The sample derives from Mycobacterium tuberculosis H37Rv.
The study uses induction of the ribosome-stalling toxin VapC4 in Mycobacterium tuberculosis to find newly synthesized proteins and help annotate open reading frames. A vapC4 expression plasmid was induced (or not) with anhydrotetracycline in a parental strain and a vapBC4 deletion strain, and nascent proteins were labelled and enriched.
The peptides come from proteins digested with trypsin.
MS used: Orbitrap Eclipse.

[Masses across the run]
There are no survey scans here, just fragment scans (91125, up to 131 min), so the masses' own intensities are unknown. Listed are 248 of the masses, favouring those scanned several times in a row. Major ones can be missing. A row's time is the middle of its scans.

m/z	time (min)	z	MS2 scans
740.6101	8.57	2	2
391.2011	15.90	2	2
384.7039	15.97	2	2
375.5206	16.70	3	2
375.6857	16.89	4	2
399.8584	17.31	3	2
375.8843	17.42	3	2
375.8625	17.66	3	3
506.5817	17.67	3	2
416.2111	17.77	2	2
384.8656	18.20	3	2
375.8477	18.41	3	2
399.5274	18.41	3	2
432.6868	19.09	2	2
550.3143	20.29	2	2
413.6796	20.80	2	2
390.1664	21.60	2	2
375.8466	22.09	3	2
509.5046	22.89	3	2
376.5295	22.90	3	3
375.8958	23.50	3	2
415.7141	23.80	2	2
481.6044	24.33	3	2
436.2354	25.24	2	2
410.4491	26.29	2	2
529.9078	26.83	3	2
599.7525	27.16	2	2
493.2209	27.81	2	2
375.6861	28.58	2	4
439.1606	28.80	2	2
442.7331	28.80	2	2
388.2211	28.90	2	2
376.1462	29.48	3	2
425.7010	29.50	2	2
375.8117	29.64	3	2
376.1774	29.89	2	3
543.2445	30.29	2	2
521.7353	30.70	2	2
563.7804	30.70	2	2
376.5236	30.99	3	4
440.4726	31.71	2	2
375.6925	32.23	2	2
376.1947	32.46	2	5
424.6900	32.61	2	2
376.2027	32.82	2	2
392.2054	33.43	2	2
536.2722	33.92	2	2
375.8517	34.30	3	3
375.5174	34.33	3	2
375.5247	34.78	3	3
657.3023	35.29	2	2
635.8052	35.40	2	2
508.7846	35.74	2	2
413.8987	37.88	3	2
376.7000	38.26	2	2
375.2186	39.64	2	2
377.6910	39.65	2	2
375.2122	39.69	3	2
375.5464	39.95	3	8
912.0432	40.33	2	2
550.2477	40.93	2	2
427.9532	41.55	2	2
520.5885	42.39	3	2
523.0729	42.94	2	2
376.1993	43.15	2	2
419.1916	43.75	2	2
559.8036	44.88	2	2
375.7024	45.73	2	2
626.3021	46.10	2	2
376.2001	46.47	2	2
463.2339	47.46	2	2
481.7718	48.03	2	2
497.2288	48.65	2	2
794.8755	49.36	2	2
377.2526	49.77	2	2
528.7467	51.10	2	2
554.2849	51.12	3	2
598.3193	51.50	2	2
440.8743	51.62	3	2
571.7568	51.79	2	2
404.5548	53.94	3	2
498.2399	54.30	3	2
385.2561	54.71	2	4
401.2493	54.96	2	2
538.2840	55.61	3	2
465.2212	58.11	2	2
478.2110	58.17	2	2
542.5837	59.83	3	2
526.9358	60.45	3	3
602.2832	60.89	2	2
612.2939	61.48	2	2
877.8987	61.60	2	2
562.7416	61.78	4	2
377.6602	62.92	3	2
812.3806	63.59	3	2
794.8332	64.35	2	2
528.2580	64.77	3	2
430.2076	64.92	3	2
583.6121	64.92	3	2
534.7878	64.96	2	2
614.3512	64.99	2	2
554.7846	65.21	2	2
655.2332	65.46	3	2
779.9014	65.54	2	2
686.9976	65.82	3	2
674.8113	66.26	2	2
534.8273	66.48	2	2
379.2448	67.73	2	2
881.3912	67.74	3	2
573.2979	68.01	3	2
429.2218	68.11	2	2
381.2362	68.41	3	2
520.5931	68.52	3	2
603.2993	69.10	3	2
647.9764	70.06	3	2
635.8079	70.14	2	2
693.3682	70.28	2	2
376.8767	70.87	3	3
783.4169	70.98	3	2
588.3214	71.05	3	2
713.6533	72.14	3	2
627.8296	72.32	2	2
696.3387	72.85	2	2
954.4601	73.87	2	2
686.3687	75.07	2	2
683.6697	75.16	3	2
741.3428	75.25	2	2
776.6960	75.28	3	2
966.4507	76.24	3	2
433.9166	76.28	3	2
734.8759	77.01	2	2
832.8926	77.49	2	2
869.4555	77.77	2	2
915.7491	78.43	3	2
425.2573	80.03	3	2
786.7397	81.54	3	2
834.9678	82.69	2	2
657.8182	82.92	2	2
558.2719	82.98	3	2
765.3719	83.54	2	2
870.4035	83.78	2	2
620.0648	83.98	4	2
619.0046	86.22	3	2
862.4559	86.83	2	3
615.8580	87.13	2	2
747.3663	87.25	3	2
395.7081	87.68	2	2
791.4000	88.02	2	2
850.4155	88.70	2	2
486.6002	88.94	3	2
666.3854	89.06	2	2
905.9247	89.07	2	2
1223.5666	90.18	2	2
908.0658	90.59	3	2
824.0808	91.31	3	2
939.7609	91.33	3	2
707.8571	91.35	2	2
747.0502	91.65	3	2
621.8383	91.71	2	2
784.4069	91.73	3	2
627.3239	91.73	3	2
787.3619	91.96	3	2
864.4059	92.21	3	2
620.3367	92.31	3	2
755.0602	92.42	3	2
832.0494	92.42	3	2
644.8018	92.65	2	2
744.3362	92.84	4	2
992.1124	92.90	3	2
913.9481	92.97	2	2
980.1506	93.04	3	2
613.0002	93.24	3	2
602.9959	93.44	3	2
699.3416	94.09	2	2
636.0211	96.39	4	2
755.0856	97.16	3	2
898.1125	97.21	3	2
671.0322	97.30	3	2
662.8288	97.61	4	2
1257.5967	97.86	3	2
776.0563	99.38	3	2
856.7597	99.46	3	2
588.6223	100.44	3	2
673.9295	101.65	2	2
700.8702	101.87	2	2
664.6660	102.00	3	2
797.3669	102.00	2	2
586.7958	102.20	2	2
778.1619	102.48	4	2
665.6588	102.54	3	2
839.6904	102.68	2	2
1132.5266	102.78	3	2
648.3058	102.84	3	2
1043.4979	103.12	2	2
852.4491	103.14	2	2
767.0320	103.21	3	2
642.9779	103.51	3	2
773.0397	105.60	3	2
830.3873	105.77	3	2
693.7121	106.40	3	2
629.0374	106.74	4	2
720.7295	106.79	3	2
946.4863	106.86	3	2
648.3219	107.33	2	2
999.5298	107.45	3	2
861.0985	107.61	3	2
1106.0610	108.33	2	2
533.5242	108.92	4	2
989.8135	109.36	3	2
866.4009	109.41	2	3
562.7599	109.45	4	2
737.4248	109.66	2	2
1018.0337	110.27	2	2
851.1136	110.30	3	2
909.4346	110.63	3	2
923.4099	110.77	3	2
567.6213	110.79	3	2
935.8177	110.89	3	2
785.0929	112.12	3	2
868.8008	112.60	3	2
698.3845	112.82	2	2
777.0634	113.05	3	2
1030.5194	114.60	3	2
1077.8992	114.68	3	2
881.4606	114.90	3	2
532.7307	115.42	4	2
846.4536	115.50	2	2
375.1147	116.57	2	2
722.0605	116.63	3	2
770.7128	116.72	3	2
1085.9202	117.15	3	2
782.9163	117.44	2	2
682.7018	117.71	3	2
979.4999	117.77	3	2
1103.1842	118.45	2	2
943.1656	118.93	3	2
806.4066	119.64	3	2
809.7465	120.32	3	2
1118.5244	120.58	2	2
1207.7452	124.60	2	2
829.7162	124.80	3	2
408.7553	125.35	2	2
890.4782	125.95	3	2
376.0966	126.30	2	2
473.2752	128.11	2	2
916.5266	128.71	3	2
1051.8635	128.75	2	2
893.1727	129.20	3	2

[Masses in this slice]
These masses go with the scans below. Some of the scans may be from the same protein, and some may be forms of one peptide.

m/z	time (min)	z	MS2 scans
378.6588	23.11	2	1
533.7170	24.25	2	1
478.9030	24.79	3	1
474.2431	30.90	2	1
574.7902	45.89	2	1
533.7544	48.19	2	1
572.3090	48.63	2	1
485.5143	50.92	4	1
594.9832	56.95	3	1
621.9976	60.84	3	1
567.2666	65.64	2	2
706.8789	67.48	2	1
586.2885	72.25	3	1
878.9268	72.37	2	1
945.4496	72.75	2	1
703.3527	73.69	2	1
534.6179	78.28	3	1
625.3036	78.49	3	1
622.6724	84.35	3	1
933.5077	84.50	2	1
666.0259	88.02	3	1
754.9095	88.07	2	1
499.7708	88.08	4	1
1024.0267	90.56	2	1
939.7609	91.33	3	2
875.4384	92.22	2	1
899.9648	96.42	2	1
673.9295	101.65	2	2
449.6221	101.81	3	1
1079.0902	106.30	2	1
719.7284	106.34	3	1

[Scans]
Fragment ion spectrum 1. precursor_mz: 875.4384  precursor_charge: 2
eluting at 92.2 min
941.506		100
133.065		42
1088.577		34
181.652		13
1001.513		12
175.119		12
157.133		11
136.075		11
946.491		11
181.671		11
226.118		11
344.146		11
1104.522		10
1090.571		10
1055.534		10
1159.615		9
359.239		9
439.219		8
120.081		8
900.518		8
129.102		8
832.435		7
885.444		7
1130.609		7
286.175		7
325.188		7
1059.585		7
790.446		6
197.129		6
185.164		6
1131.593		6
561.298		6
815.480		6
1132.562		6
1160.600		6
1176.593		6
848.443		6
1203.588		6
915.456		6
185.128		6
ID: LDDFQALNASLVEEGK picked at isotope +1
Match confidence: probable
Peak annotations: {"y9": 946.491, "b3": 344.146, "immonium F": 120.081, "y1-H2O": 129.102, "y8": 832.435, "y11": 1130.609, "y10": 1059.585, "y5": 561.298}

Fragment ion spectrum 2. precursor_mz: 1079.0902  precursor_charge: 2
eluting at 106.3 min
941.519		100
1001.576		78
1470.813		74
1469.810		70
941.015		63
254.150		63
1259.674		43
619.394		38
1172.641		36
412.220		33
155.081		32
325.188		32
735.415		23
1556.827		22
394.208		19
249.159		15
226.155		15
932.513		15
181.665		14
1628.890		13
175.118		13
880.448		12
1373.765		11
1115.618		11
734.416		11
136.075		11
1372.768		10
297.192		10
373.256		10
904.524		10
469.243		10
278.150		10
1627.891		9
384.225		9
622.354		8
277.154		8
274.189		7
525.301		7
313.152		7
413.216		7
ID: LYPGVASPLSGNPGIDFVVVR
Match confidence: confident
Peak annotations: {"y19++ M+1": 941.519, "y9": 1001.576, "y14 M+1": 1470.813, "y14": 1469.810, "y19++": 941.015, "internal-PGV": 254.150, "y12": 1259.674, "y5": 619.394, "y11": 1172.641, "internal-PGVAS": 412.220, "internal-PG": 155.081, "internal-PGVA": 325.188, "y14++": 735.415, "y15": 1556.827, "a2": 249.159, "y16 M+1": 1628.890, "y1": 175.118, "y13 M+1": 1373.765, "y10": 1115.618, "y6": 734.416, "immonium Y": 136.075, "y13": 1372.768, "y3": 373.256, "y8": 904.524, "internal-PLSGN": 469.243, "y16": 1627.891, "b2": 277.154, "y2": 274.189, "b4-H2O": 413.216}

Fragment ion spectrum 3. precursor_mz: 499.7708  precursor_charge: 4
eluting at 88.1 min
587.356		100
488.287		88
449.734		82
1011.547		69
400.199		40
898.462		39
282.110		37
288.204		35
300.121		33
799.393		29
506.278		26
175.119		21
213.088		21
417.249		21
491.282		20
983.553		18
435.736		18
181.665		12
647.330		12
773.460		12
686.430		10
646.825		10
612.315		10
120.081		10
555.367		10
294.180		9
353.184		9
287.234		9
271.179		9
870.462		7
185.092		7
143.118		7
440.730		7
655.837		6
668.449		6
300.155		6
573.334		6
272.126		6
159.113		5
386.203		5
ID: RFHATGEVLPDSVVAELR
Match confidence: confident
Peak annotations: {"y5": 587.356, "y4": 488.287, "b8++": 449.734, "b9": 1011.547, "b7++": 400.199, "b8": 898.462, "internal-PDS-H2O": 282.110, "y2": 288.204, "internal-PDS": 300.121, "b7": 799.393, "b9++": 506.278, "y1": 175.119, "internal-PD": 213.088, "y3": 417.249, "a9": 983.553, "y8-H2O++": 435.736, "b12-NH3++": 647.330, "y7": 773.460, "y6": 686.430, "b12-H2O++": 646.825, "b11++": 612.315, "immonium F": 120.081, "y5++": 294.180, "y2-NH3": 271.179, "y8-H2O": 870.462, "internal-PD-CO": 185.092, "b8-H2O++": 440.730, "b12++": 655.837, "b8+++": 300.155}

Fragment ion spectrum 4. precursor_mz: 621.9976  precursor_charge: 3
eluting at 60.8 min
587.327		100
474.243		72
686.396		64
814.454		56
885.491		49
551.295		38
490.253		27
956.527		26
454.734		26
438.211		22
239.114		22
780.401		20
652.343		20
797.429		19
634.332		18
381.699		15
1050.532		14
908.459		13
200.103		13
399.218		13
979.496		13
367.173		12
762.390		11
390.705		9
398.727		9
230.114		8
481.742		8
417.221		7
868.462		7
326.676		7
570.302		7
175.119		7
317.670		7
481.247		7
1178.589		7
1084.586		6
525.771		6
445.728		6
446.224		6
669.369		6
ID: THQALTQQAAQVIGNQR
Match confidence: confident
Peak annotations: {"y5": 587.327, "y4": 474.243, "y6": 686.396, "y7": 814.454, "y8": 885.491, "b5": 551.295, "b9++": 490.253, "y9": 956.527, "b8++": 454.734, "b4": 438.211, "b2": 239.114, "b7": 780.401, "b6": 652.343, "y7-NH3": 797.429, "b6-H2O": 634.332, "b7-H2O++": 381.699, "b10": 1050.532, "b8": 908.459, "internal-QA": 200.103, "y7-NH3++": 399.218, "b9": 979.496, "b3": 367.173, "b7-H2O": 762.390, "b7++": 390.705, "internal-TQ": 230.114, "b9-NH3++": 481.742, "y3": 417.221, "y8-NH3": 868.462, "b6++": 326.676, "y5-NH3": 570.302, "y1": 175.119, "b6-H2O++": 317.670, "b9-H2O++": 481.247, "b11": 1178.589, "y10": 1084.586, "b10++": 525.771, "b8-H2O++": 445.728, "b8-NH3++": 446.224, "y6-NH3": 669.369}

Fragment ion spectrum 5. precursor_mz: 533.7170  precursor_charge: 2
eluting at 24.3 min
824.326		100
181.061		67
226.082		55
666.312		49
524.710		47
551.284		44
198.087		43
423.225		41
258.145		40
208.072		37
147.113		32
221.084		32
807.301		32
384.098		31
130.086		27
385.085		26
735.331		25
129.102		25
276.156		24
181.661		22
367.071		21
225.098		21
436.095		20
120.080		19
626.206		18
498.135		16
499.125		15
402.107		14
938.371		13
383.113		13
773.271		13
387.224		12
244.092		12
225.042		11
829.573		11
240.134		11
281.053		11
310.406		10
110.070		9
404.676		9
ID: unassigned

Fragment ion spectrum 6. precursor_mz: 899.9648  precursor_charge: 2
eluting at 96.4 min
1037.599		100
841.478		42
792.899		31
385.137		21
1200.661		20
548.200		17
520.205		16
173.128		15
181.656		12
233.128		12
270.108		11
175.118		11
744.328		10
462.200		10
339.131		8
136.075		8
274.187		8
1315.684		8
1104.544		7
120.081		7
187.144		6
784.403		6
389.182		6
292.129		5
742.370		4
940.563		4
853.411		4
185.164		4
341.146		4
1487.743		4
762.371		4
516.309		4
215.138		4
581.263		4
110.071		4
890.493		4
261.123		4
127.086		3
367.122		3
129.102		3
ID: LTPGDDYPVPEVLEVR
Match confidence: confident
Peak annotations: {"y9": 1037.599, "y7": 841.478, "y14++": 792.899, "internal-PGDD": 385.137, "y10": 1200.661, "internal-PGDDY": 548.200, "internal-YP-CO": 233.128, "internal-PGD": 270.108, "y1": 175.118, "b7-H2O": 744.328, "immonium Y": 136.075, "y2": 274.187, "y11": 1315.684, "a2": 187.144, "y13": 1487.743, "y4": 516.309, "b2": 215.138, "b6-H2O": 581.263, "internal-YP": 261.123}

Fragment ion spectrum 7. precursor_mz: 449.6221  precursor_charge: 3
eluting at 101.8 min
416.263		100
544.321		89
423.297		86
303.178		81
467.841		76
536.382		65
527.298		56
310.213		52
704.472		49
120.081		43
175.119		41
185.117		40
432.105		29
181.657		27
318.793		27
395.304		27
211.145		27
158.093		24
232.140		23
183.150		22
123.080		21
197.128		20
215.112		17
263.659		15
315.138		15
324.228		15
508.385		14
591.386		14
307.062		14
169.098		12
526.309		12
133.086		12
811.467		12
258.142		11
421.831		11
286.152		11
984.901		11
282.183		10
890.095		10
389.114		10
ID: LPLVLPAVQIAGR
Match confidence: confident
Peak annotations: {"y4": 416.263, "y5": 544.321, "b4": 423.297, "y3": 303.178, "b5": 536.382, "y5-NH3": 527.298, "internal-PLV": 310.213, "b7": 704.472, "y1": 175.119, "a4": 395.304, "b2": 211.145, "y1-NH3": 158.093, "y2": 232.140, "a2": 183.150, "y2-NH3": 215.112, "b3": 324.228, "a5": 508.385, "internal-PLVLPA": 591.386, "internal-PA": 169.098, "y3-NH3": 286.152, "internal-LPA": 282.183}

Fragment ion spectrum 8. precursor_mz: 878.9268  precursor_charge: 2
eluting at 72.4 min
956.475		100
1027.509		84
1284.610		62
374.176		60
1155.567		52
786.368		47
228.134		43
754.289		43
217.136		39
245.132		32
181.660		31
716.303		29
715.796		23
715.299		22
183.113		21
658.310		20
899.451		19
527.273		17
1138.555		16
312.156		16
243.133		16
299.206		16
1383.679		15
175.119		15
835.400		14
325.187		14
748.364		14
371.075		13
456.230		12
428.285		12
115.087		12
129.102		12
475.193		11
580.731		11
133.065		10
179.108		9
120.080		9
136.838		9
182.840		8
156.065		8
ID: MLEVEQAGIQMAGHSR
Match confidence: confident
Peak annotations: {"y9": 956.475, "y10": 1027.509, "y12": 1284.610, "b3": 374.176, "y11": 1155.567, "y7": 786.368, "a2": 217.136, "b2": 245.132, "y6": 658.310, "y8": 899.451, "y5": 527.273, "internal-LE": 243.133, "y13": 1383.679, "y1": 175.119, "y4": 456.230}

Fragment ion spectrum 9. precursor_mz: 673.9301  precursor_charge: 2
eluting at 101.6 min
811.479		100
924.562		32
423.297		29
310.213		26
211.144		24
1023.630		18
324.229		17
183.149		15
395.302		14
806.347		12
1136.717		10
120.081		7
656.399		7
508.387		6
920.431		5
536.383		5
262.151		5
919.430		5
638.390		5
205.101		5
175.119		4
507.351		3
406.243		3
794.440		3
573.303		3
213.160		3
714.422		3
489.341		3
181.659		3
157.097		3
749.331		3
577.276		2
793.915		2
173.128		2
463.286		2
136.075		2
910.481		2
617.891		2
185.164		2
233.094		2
Same neutral mass as scan 7, in a different charge state and at about the same time. Recurring here: that scan's b2, b3, b4, b5 and y1.
ID: LPLVLPAVQIAGR
Match confidence: confident
Peak annotations: {"y8": 811.479, "y9": 924.562, "b4": 423.297, "internal-PLV": 310.213, "b2": 211.144, "y10": 1023.630, "b3": 324.229, "a2": 183.149, "a4": 395.302, "y11": 1136.717, "a5": 508.387, "b5": 536.383, "y1": 175.119, "y8++": 406.243, "internal-LV": 213.160, "y7": 714.422, "internal-LV-CO": 185.164}
Likely co-fragmented peptide: TMVATAAVQNLLGGDEAMAR (3+, m/z 673.67): b2 233.094, y5 577.276, y7 749.331, y8 806.347, y9 919.430

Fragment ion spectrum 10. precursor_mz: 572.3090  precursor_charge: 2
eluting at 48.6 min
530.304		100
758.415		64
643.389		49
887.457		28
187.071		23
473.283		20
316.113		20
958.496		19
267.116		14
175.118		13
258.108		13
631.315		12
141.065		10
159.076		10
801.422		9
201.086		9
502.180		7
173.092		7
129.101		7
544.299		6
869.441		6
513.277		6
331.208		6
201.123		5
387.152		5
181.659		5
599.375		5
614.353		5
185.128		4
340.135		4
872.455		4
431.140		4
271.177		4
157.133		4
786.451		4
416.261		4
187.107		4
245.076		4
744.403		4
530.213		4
ID: LASAGLGGADGVR
Match confidence: probable
Peak annotations: {"y1": 175.118, "y7": 631.315, "y9": 801.422, "y3": 331.208, "b2": 185.128, "y10": 872.455, "a2": 157.133, "y8": 744.403}
Likely co-fragmented peptide: ADAEDLGGGAIR (2+, m/z 572.78): b2 187.071, b3 258.108, b4 387.152, y4 416.261, y5 473.283, b5 502.180, y6 530.304, y7 643.389, y8 758.415, y9 887.457, y10 958.496

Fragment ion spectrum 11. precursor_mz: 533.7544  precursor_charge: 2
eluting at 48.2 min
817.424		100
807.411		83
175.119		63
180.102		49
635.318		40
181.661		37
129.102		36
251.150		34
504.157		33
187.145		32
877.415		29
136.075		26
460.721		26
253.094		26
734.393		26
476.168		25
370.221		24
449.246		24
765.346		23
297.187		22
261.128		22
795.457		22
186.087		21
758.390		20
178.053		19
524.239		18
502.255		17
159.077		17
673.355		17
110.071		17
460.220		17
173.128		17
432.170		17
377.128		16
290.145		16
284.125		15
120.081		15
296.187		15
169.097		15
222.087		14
ID: GQM[Oxidation]VTMLDR
Match confidence: probable
Peak annotations: {"y7-CH4SO": 817.424, "y1": 175.119, "y5": 635.318, "y6": 734.393, "b2": 186.087, "y2": 290.145}

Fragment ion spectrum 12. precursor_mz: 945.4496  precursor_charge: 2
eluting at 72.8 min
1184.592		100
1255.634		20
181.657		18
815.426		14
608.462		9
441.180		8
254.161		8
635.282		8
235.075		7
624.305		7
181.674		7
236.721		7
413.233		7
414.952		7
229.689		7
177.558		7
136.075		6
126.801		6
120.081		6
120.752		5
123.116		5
ID: SM[Oxidation]SELAAPGNTPSLDEVR
Match confidence: possible
Peak annotations: {"y11": 1184.592, "y12": 1255.634, "y7": 815.426, "b2": 235.075}

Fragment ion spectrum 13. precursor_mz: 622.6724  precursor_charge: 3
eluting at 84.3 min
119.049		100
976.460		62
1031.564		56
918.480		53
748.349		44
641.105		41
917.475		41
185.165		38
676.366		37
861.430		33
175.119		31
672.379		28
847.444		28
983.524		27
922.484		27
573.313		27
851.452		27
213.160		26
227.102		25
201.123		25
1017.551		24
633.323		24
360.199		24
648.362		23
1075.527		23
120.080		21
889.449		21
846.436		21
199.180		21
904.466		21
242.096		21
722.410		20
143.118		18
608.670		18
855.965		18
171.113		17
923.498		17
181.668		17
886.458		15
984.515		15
ID: LIAAASGIADPDVVNVGQR
Match confidence: probable
Peak annotations: {"y1": 175.119, "y6": 672.379, "y9": 983.524, "y5": 573.313, "y12-NH3++": 633.323, "y3": 360.199, "a2": 199.180}
Likely co-fragmented peptide: GLVDIDLTDER (2+, m/z 623.32): b2 171.113, y6 748.349, y7 861.430, y8 976.460, y9 1075.527

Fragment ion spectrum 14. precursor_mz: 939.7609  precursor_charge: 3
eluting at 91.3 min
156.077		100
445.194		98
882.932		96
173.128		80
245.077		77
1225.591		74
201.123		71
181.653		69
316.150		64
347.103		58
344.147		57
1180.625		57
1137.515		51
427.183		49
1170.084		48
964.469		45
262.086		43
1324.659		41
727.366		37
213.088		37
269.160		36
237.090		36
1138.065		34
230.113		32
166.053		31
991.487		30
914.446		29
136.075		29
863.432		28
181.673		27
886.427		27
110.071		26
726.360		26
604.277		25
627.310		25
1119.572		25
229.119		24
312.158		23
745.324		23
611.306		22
ID: TVDEVGEC[Carbamidomethyl]YPDVEVAYQHVDAATIH
Match confidence: confident
Peak annotations: {"y1": 156.077, "b4": 445.194, "y16++": 882.932, "a2": 173.128, "internal-DE": 245.077, "y11": 1225.591, "b2": 201.123, "b3": 316.150, "internal-GEC[Carbamidomethyl]": 347.103, "internal-VDE": 344.147, "y20++": 1137.515, "b4-H2O": 427.183, "y17++": 964.469, "y12": 1324.659, "y13++": 727.366, "internal-PD": 213.088, "y2": 269.160, "y9": 991.487, "immonium Y": 136.075, "y8": 863.432, "immonium H": 110.071, "y6": 627.310, "internal-EV": 229.119, "internal-PDV": 312.158, "internal-PDVEVA": 611.306}

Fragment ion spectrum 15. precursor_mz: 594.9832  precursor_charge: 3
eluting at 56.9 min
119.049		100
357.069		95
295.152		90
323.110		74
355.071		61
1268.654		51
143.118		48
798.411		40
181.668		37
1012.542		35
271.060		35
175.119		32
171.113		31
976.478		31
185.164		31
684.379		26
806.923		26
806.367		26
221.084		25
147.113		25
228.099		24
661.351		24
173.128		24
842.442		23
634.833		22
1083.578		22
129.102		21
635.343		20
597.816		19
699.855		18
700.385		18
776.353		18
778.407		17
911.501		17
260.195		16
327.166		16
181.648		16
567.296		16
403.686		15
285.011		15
ID: VAGSTVGQATLHNASEIK
Match confidence: confident
Peak annotations: {"y12": 1268.654, "a2": 143.118, "y7": 798.411, "y9": 1012.542, "b2": 171.113, "y16++": 806.923, "y1": 147.113, "y6": 661.351, "y17++": 842.442, "y12++": 634.833, "y10": 1083.578, "y1-H2O": 129.102, "y11-NH3++": 597.816, "y15++": 778.407, "y8": 911.501, "y2": 260.195}

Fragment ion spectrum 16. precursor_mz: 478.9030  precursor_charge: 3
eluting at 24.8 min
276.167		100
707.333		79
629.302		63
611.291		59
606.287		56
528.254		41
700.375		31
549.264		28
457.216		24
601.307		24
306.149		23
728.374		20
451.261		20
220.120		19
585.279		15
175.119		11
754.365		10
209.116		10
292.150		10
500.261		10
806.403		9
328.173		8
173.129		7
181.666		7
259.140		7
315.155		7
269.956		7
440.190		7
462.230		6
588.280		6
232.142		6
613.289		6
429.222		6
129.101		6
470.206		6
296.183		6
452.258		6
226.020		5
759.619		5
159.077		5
ID: RGGGEATVTGSADTR
Match confidence: confident
Peak annotations: {"y2": 276.167, "y7": 707.333, "b7": 629.302, "y13++": 611.291, "y6": 606.287, "b6": 528.254, "a8": 700.375, "y5": 549.264, "b5": 457.216, "a7": 601.307, "b7-H2O++": 306.149, "b8": 728.374, "y1": 175.119, "a6": 500.261, "y8": 806.403, "b4": 328.173, "y2-NH3": 259.140, "b7++": 315.155, "b5-NH3": 440.190, "y4": 462.230, "y6-H2O": 588.280, "a5": 429.222, "internal-TG": 159.077}

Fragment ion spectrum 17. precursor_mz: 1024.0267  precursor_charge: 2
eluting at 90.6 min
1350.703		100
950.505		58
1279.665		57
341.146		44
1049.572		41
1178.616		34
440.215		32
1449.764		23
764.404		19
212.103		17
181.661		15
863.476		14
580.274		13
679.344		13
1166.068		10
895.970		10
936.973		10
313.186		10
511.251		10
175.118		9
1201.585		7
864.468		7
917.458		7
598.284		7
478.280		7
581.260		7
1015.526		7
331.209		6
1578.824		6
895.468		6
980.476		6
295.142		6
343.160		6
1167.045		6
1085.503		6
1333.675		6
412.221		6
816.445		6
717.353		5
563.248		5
ID: VGTPNEVATEVSVNTAFGVR
Match confidence: confident
Peak annotations: {"y13": 1350.703, "y9": 950.505, "y12": 1279.665, "internal-PNE": 341.146, "y10": 1049.572, "y11": 1178.616, "internal-PNEV": 440.215, "y14": 1449.764, "y7": 764.404, "internal-PN": 212.103, "y8": 863.476, "b6-H2O": 580.274, "b7-H2O": 679.344, "y17++ M+1": 895.970, "y18-H2O++": 936.973, "internal-PNEVA": 511.251, "y1": 175.118, "b6": 598.284, "y4": 478.280, "b6-NH3": 581.260, "p-NH3++": 1015.526, "y3": 331.209, "y15": 1578.824, "y17++": 895.468, "b10-H2O": 980.476, "internal-NEV": 343.160, "y13-NH3": 1333.675}

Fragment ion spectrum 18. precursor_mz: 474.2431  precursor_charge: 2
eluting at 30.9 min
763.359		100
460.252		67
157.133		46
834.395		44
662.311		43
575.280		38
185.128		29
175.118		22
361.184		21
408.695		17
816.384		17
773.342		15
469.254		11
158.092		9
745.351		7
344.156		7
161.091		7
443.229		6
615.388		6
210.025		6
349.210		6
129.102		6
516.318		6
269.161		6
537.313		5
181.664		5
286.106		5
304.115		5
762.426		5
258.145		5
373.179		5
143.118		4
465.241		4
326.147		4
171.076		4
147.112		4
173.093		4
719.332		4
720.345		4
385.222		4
ID: LATSDVGER
Match confidence: confident
Peak annotations: {"y7": 763.359, "y4": 460.252, "a2": 157.133, "y8": 834.395, "y6": 662.311, "y5": 575.280, "b2": 185.128, "y1": 175.118, "y3": 361.184, "y8-H2O++": 408.695, "y8-H2O": 816.384, "y1-NH3": 158.092, "y7-H2O": 745.351, "y3-NH3": 344.156, "y4-NH3": 443.229, "internal-TSD-H2O": 286.106, "internal-TSD": 304.115, "y7-H2O++": 373.179, "p-H2O++": 465.241, "internal-AT": 173.093}

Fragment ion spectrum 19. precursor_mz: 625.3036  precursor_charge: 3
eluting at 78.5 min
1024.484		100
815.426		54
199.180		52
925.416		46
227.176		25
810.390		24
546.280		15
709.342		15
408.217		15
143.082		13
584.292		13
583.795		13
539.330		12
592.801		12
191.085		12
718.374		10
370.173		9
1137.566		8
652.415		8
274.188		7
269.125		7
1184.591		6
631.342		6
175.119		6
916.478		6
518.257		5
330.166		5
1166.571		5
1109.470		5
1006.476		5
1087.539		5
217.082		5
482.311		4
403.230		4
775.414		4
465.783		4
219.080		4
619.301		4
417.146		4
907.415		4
ID: SMSELAAPGNTPSLDEVR
Match confidence: confident
Peak annotations: {"y7": 815.426, "y7++": 408.217, "y11-H2O++ M+1": 584.292, "y11-H2O++": 583.795, "y11++": 592.801, "a2": 191.085, "y6": 718.374, "internal-PGNT": 370.173, "y2": 274.188, "internal-PGN": 269.125, "y11": 1184.591, "y5": 631.342, "y1": 175.119, "y8": 916.478, "y4": 518.257, "internal-SEL": 330.166, "y11-H2O": 1166.571, "y10": 1087.539, "y3": 403.230, "b2": 219.080, "p-H2O+++": 619.301, "b4-H2O": 417.146}
Likely co-fragmented peptide: GEGTTKEDYQILGPLPR (3+, m/z 625.33): y4 482.311, y5 539.330, y6 652.415, b10 1109.470

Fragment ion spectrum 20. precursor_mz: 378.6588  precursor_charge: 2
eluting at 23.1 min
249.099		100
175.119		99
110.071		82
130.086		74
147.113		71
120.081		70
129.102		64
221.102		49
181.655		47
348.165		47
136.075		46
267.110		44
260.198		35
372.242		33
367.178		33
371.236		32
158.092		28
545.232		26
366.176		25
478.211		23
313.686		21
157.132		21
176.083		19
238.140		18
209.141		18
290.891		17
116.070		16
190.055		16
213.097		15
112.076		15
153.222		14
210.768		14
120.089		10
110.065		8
ID: unidentified

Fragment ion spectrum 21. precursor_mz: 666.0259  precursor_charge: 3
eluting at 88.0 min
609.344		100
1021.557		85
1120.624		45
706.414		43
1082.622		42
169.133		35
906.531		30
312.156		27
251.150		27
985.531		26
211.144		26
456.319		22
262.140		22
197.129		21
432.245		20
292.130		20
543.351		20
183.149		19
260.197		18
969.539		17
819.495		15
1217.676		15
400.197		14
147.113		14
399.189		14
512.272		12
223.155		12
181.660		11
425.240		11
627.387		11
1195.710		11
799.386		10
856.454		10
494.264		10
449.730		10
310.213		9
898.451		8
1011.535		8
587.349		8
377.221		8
The same neutral mass as scan 3, at another charge and at about the same time. Shared peaks include that scan's b7, b7++, b8, b8++, b9 and y5.
ID: RFHATGEVLPDSVVAELR
Match confidence: probable
Peak annotations: {"y9": 985.531, "b7++": 400.197, "b4": 512.272, "b7": 799.386, "b4-H2O": 494.264, "b8++": 449.730, "b8": 898.451, "b9": 1011.535, "y5": 587.349}
Likely co-fragmented peptide: IPVDSIYSPVLK (2+, m/z 665.88): y1 147.113, b2 211.144, y2 260.197, b3 310.213, b4 425.240, y4 456.319, y5 543.351, y6 706.414, y7 819.495, y8 906.531, y9 1021.557, y10 1120.624, y11 1217.676

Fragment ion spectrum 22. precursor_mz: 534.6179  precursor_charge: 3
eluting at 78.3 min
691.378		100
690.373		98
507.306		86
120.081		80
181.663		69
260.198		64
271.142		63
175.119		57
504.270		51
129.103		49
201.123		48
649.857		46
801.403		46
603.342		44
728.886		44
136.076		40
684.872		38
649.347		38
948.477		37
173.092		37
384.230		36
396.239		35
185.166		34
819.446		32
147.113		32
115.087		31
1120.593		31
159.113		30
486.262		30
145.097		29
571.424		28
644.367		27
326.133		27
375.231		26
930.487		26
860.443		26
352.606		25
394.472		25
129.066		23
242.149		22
ID: AAQLVTAEQSVEDLK
Match confidence: confident
Peak annotations: {"y6": 690.373, "y2": 260.198, "b3": 271.142, "y4": 504.270, "y1-H2O": 129.103, "y7-NH3": 801.403, "y5": 603.342, "b4": 384.230, "y1": 147.113, "a2": 115.087, "y4-H2O": 486.262, "y3": 375.231}

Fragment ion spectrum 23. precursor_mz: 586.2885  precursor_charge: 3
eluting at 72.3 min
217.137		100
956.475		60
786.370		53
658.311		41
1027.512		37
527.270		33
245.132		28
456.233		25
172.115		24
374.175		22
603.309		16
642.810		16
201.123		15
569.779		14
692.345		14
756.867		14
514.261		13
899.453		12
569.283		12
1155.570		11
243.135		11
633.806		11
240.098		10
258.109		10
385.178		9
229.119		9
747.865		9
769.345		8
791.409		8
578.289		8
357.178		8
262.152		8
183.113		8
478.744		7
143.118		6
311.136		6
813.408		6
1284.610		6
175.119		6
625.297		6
The same neutral mass as scan 8, at another charge and at about the same time. Shared peaks include that scan's y5, y6, y7, y8, y9, y10, y11 and y12.
ID: MLEVEQAGIQMAGHSR
Match confidence: confident
Peak annotations: {"a2": 217.137, "y9": 956.475, "y7": 786.370, "y6": 658.311, "y10": 1027.512, "y5": 527.270, "b2": 245.132, "y4": 456.233, "b3": 374.175, "y12++": 642.810, "internal-EV-CO": 201.123, "y11-NH3++": 569.779, "y13++": 692.345, "y14++": 756.867, "y10++": 514.261, "y8": 899.453, "y11-H2O++": 569.283, "y11": 1155.570, "internal-LE": 243.135, "y12-H2O++": 633.806, "internal-EQ-H2O": 240.098, "internal-EQ": 258.109, "y7-NH3++": 385.178, "internal-EV": 229.119, "y14-H2O++": 747.865, "y7-NH3": 769.345, "y11++": 578.289, "internal-VEQ": 357.178, "y2": 262.152, "y9++": 478.744, "y15++": 813.408, "y12": 1284.610, "y1": 175.119}

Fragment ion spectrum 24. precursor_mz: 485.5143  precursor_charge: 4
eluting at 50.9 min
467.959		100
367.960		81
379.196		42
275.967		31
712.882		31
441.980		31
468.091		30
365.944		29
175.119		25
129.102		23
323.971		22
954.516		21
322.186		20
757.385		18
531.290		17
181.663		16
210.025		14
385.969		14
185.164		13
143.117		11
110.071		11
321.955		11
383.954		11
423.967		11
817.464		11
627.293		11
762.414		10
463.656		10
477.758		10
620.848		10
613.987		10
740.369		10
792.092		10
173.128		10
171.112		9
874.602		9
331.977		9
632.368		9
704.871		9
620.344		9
Compared with scan 15, this peptide measures about 156.10 Da heavier. The peaks in common include that scan's b2. Moved by the same mass, divided by the ion's charge: that scan's y7 to 954.516 (y8 here), y12++ to 712.882 (y13++ here).
ID: VAGSTVGQATLHNASEIKR
Match confidence: confident
Peak annotations: {"y13++": 712.882, "y1": 175.119, "y8": 954.516, "a2": 143.117, "immonium H": 110.071, "y14++": 762.414, "y8++": 477.758, "y11++ M+1": 620.848, "y18+++": 613.987, "b2": 171.112, "y5": 632.368, "y11++": 620.344}

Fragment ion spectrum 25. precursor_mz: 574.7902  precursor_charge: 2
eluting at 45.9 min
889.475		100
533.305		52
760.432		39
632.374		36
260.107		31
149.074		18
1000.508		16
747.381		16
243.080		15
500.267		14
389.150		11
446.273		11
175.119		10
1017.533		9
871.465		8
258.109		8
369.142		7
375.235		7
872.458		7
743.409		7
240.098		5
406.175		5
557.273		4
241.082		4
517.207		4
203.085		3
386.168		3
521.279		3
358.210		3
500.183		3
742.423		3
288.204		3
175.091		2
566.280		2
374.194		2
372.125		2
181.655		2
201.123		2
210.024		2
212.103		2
ID: MQEQVSASLR
Match confidence: confident
Peak annotations: {"y8": 889.475, "y5": 533.305, "y7": 760.432, "y6": 632.374, "b2": 260.107, "y9-NH3": 1000.508, "b2-NH3": 243.080, "y9-H2O++": 500.267, "b3": 389.150, "y4": 446.273, "y1": 175.119, "y9": 1017.533, "y8-H2O": 871.465, "internal-QE": 258.109, "y3": 375.235, "y7-NH3": 743.409, "internal-QE-H2O": 240.098, "b4": 517.207, "internal-QEQ": 386.168, "y3-NH3": 358.210, "b4-NH3": 500.183, "y7-H2O": 742.423, "y2": 288.204, "p-NH3++": 566.280, "b3-NH3": 372.125, "internal-SL": 201.123}

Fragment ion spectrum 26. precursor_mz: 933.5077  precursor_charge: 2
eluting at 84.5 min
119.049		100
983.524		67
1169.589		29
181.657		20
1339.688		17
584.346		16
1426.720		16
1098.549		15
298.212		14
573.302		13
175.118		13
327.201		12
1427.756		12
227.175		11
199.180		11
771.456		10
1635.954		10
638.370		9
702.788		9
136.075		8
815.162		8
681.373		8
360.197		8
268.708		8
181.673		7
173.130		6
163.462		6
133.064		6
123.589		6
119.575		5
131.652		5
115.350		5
The same neutral mass as scan 13, in a different charge state and at about the same time. The peaks in common include that scan's y1, y3, y5 and y9.
ID: LIAAASGIADPDVVNVGQR
Match confidence: confident
Peak annotations: {"y9": 983.524, "y11": 1169.589, "y13": 1339.688, "b7": 584.346, "y14": 1426.720, "y10": 1098.549, "b3": 298.212, "y5": 573.302, "y1": 175.118, "internal-IAAA": 327.201, "b2": 227.175, "a2": 199.180, "y3": 360.197}

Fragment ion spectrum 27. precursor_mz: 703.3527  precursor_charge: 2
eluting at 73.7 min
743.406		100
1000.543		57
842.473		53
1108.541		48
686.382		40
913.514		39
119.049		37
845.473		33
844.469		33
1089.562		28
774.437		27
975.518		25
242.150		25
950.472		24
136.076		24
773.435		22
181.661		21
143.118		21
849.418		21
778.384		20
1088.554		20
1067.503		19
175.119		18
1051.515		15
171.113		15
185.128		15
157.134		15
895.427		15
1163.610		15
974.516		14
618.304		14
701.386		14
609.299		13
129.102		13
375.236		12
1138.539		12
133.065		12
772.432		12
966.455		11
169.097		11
ID: VAPATAYTYFSSK
Match confidence: probable
Peak annotations: {"immonium Y": 136.076, "a2": 143.118, "y9": 1067.503, "b2": 171.113, "y7": 895.427, "y11++": 618.304, "y11-H2O++": 609.299, "y1-H2O": 129.102, "y10": 1138.539, "y8": 966.455}

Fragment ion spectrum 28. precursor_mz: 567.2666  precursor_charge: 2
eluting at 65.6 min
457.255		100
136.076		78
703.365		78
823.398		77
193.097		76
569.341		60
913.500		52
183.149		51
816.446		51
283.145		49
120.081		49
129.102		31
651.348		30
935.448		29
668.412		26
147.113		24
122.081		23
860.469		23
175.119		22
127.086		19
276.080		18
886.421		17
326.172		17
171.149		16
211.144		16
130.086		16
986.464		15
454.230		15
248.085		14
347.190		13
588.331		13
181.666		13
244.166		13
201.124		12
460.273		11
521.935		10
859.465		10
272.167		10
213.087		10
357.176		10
ID: FYGDAELYR
Match confidence: confident
Peak annotations: {"immonium Y": 136.076, "y7": 823.398, "a2": 283.145, "immonium F": 120.081, "y5": 651.348, "y1": 175.119, "y5++": 326.172, "y8": 986.464}

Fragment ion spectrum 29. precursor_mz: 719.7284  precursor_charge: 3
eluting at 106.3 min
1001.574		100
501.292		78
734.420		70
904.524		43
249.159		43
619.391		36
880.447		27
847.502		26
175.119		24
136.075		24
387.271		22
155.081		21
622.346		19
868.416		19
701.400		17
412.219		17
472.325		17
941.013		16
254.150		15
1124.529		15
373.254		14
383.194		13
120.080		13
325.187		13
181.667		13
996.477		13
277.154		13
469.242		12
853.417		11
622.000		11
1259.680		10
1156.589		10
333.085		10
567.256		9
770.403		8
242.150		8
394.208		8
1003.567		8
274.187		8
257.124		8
The same neutral mass as scan 2, at another charge and at about the same time. Recurring here: scan 2's y2, y3, y5, y6, y8, y9, y12 and y19++.
ID: LYPGVASPLSGNPGIDFVVVR
Match confidence: confident
Peak annotations: {"y9": 1001.574, "y9++": 501.292, "y6": 734.420, "y8": 904.524, "a2": 249.159, "y5": 619.391, "y7": 847.502, "y1": 175.119, "immonium Y": 136.075, "internal-PG": 155.081, "internal-PGVAS": 412.219, "y4": 472.325, "y19++": 941.013, "internal-PGV": 254.150, "y3": 373.254, "internal-PGID": 383.194, "immonium F": 120.080, "internal-PGVA": 325.187, "b2": 277.154, "internal-PLSGN": 469.242, "y12": 1259.680, "b12": 1156.589, "y15-NH3++": 770.403, "y2": 274.187}

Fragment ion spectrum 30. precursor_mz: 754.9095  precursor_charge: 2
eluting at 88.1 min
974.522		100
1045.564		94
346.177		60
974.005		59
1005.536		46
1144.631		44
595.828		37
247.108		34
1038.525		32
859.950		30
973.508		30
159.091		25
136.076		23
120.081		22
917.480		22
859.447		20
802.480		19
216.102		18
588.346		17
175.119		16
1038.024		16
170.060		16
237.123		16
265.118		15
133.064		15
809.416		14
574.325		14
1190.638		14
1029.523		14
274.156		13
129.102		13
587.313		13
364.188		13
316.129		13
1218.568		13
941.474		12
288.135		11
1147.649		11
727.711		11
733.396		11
ID: YTVVAGDTLSALAAR picked at isotope +1
Match confidence: confident
Peak annotations: {"y10": 974.522, "y11": 1045.564, "b3-H2O": 346.177, "y12": 1144.631, "b2-H2O": 247.108, "immonium Y": 136.076, "y8": 802.480, "y6": 588.346, "y1": 175.119, "a2": 237.123, "b2": 265.118, "b3": 364.188}

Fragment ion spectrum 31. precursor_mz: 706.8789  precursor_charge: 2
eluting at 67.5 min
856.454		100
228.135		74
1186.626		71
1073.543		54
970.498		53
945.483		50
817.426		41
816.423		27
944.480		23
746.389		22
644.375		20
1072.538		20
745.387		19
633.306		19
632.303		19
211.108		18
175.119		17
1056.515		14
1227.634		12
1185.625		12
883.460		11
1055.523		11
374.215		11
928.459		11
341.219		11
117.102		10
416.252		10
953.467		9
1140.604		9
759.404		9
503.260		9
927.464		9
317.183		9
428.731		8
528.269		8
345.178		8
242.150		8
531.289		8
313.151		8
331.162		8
ID: VQIQQAIEEAQR
Match confidence: confident
Peak annotations: {"b2": 228.135, "y7": 816.423, "y8": 944.480, "y9": 1072.538, "y6": 745.387, "y5": 632.303, "b2-NH3": 211.108, "y1": 175.119, "y10": 1185.625, "y9-NH3": 1055.523, "y3": 374.215, "b3": 341.219, "y4": 503.260, "y8-NH3": 927.464}

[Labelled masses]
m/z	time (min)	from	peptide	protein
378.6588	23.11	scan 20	unlabelled	-
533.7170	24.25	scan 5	unlabelled	-
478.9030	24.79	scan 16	RGGGEATVTGSADTR	Rv2715
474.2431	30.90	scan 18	LATSDVGER	leuB
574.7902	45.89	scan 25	MQEQVSASLR	pspA
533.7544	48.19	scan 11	GQM[Oxidation]VTMLDR	Rv2715
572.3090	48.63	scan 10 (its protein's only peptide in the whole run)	LASAGLGGADGVR	Uncharacterized protein (O50466) (rests on one peptide)
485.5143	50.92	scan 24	VAGSTVGQATLHNASEIKR	ligA
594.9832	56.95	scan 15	VAGSTVGQATLHNASEIK	ligA
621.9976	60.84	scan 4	THQALTQQAAQVIGNQR	pspA
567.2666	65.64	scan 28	FYGDAELYR	Rv1288
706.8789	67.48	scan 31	VQIQQAIEEAQR	pspA
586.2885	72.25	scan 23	MLEVEQAGIQMAGHSR	pspA
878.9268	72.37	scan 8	MLEVEQAGIQMAGHSR	pspA
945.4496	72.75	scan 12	SM[Oxidation]SELAAPGNTPSLDEVR (uncertain)	pspA, if the peptide is right
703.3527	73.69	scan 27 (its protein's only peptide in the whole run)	VAPATAYTYFSSK	Rv0767c (rests on one peptide)
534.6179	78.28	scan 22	AAQLVTAEQSVEDLK	pspA
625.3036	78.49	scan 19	SMSELAAPGNTPSLDEVR	pspA
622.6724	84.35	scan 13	LIAAASGIADPDVVNVGQR	Rv1288
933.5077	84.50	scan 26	LIAAASGIADPDVVNVGQR	Rv1288
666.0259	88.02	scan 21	RFHATGEVLPDSVVAELR	leuB
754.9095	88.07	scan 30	YTVVAGDTLSALAAR picked at isotope +1	Rv1288
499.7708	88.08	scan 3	RFHATGEVLPDSVVAELR	leuB
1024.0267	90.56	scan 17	VGTPNEVATEVSVNTAFGVR	leuB
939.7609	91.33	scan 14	TVDEVGEC[Carbamidomethyl]YPDVEVAYQHVDAATIH	leuB
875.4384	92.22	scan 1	LDDFQALNASLVEEGK picked at isotope +1	ligA
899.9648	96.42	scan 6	LTPGDDYPVPEVLEVR	ligA
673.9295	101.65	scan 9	LPLVLPAVQIAGR	Rv2715
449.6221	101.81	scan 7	LPLVLPAVQIAGR	Rv2715
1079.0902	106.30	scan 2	LYPGVASPLSGNPGIDFVVVR	leuB
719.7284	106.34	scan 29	LYPGVASPLSGNPGIDFVVVR	leuB

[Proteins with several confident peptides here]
- Scans 1, 6, 15 and 24: 4 peptides of DNA ligase A (ligA, P9WNV1). These scans cover residues 167-182, 189-204 and 358-376 of its 691 residues.
- Scans 2, 3, 14, 17, 18, 21 and 29: 5 peptides of 3-isopropylmalate dehydrogenase (leuB, P9WKK9). These scans cover residues 41-58, 101-121, 137-156, 192-216 and 323-331 of its 336 residues.
- Scans 4, 8, 19, 22, 23, 25 and 31: 6 peptides of PspA protein (pspA, P9WHP5). These scans cover residues 28-56, 106-120, 163-190 and 215-230 of its 270 residues. Scan 12 may belong here too.
- Scans 7, 9, 11 and 16: 3 peptides of Uncharacterized protein Rv2715 (Rv2715, P9WNH3). These scans cover residues 164-176, 222-230 and 312-326 of its 341 residues.
- Scans 13, 26, 28 and 30: 3 peptides of Esterase Rv1288 (Rv1288, P9WM39). These scans cover residues 20-47 and 107-121 of its 456 residues.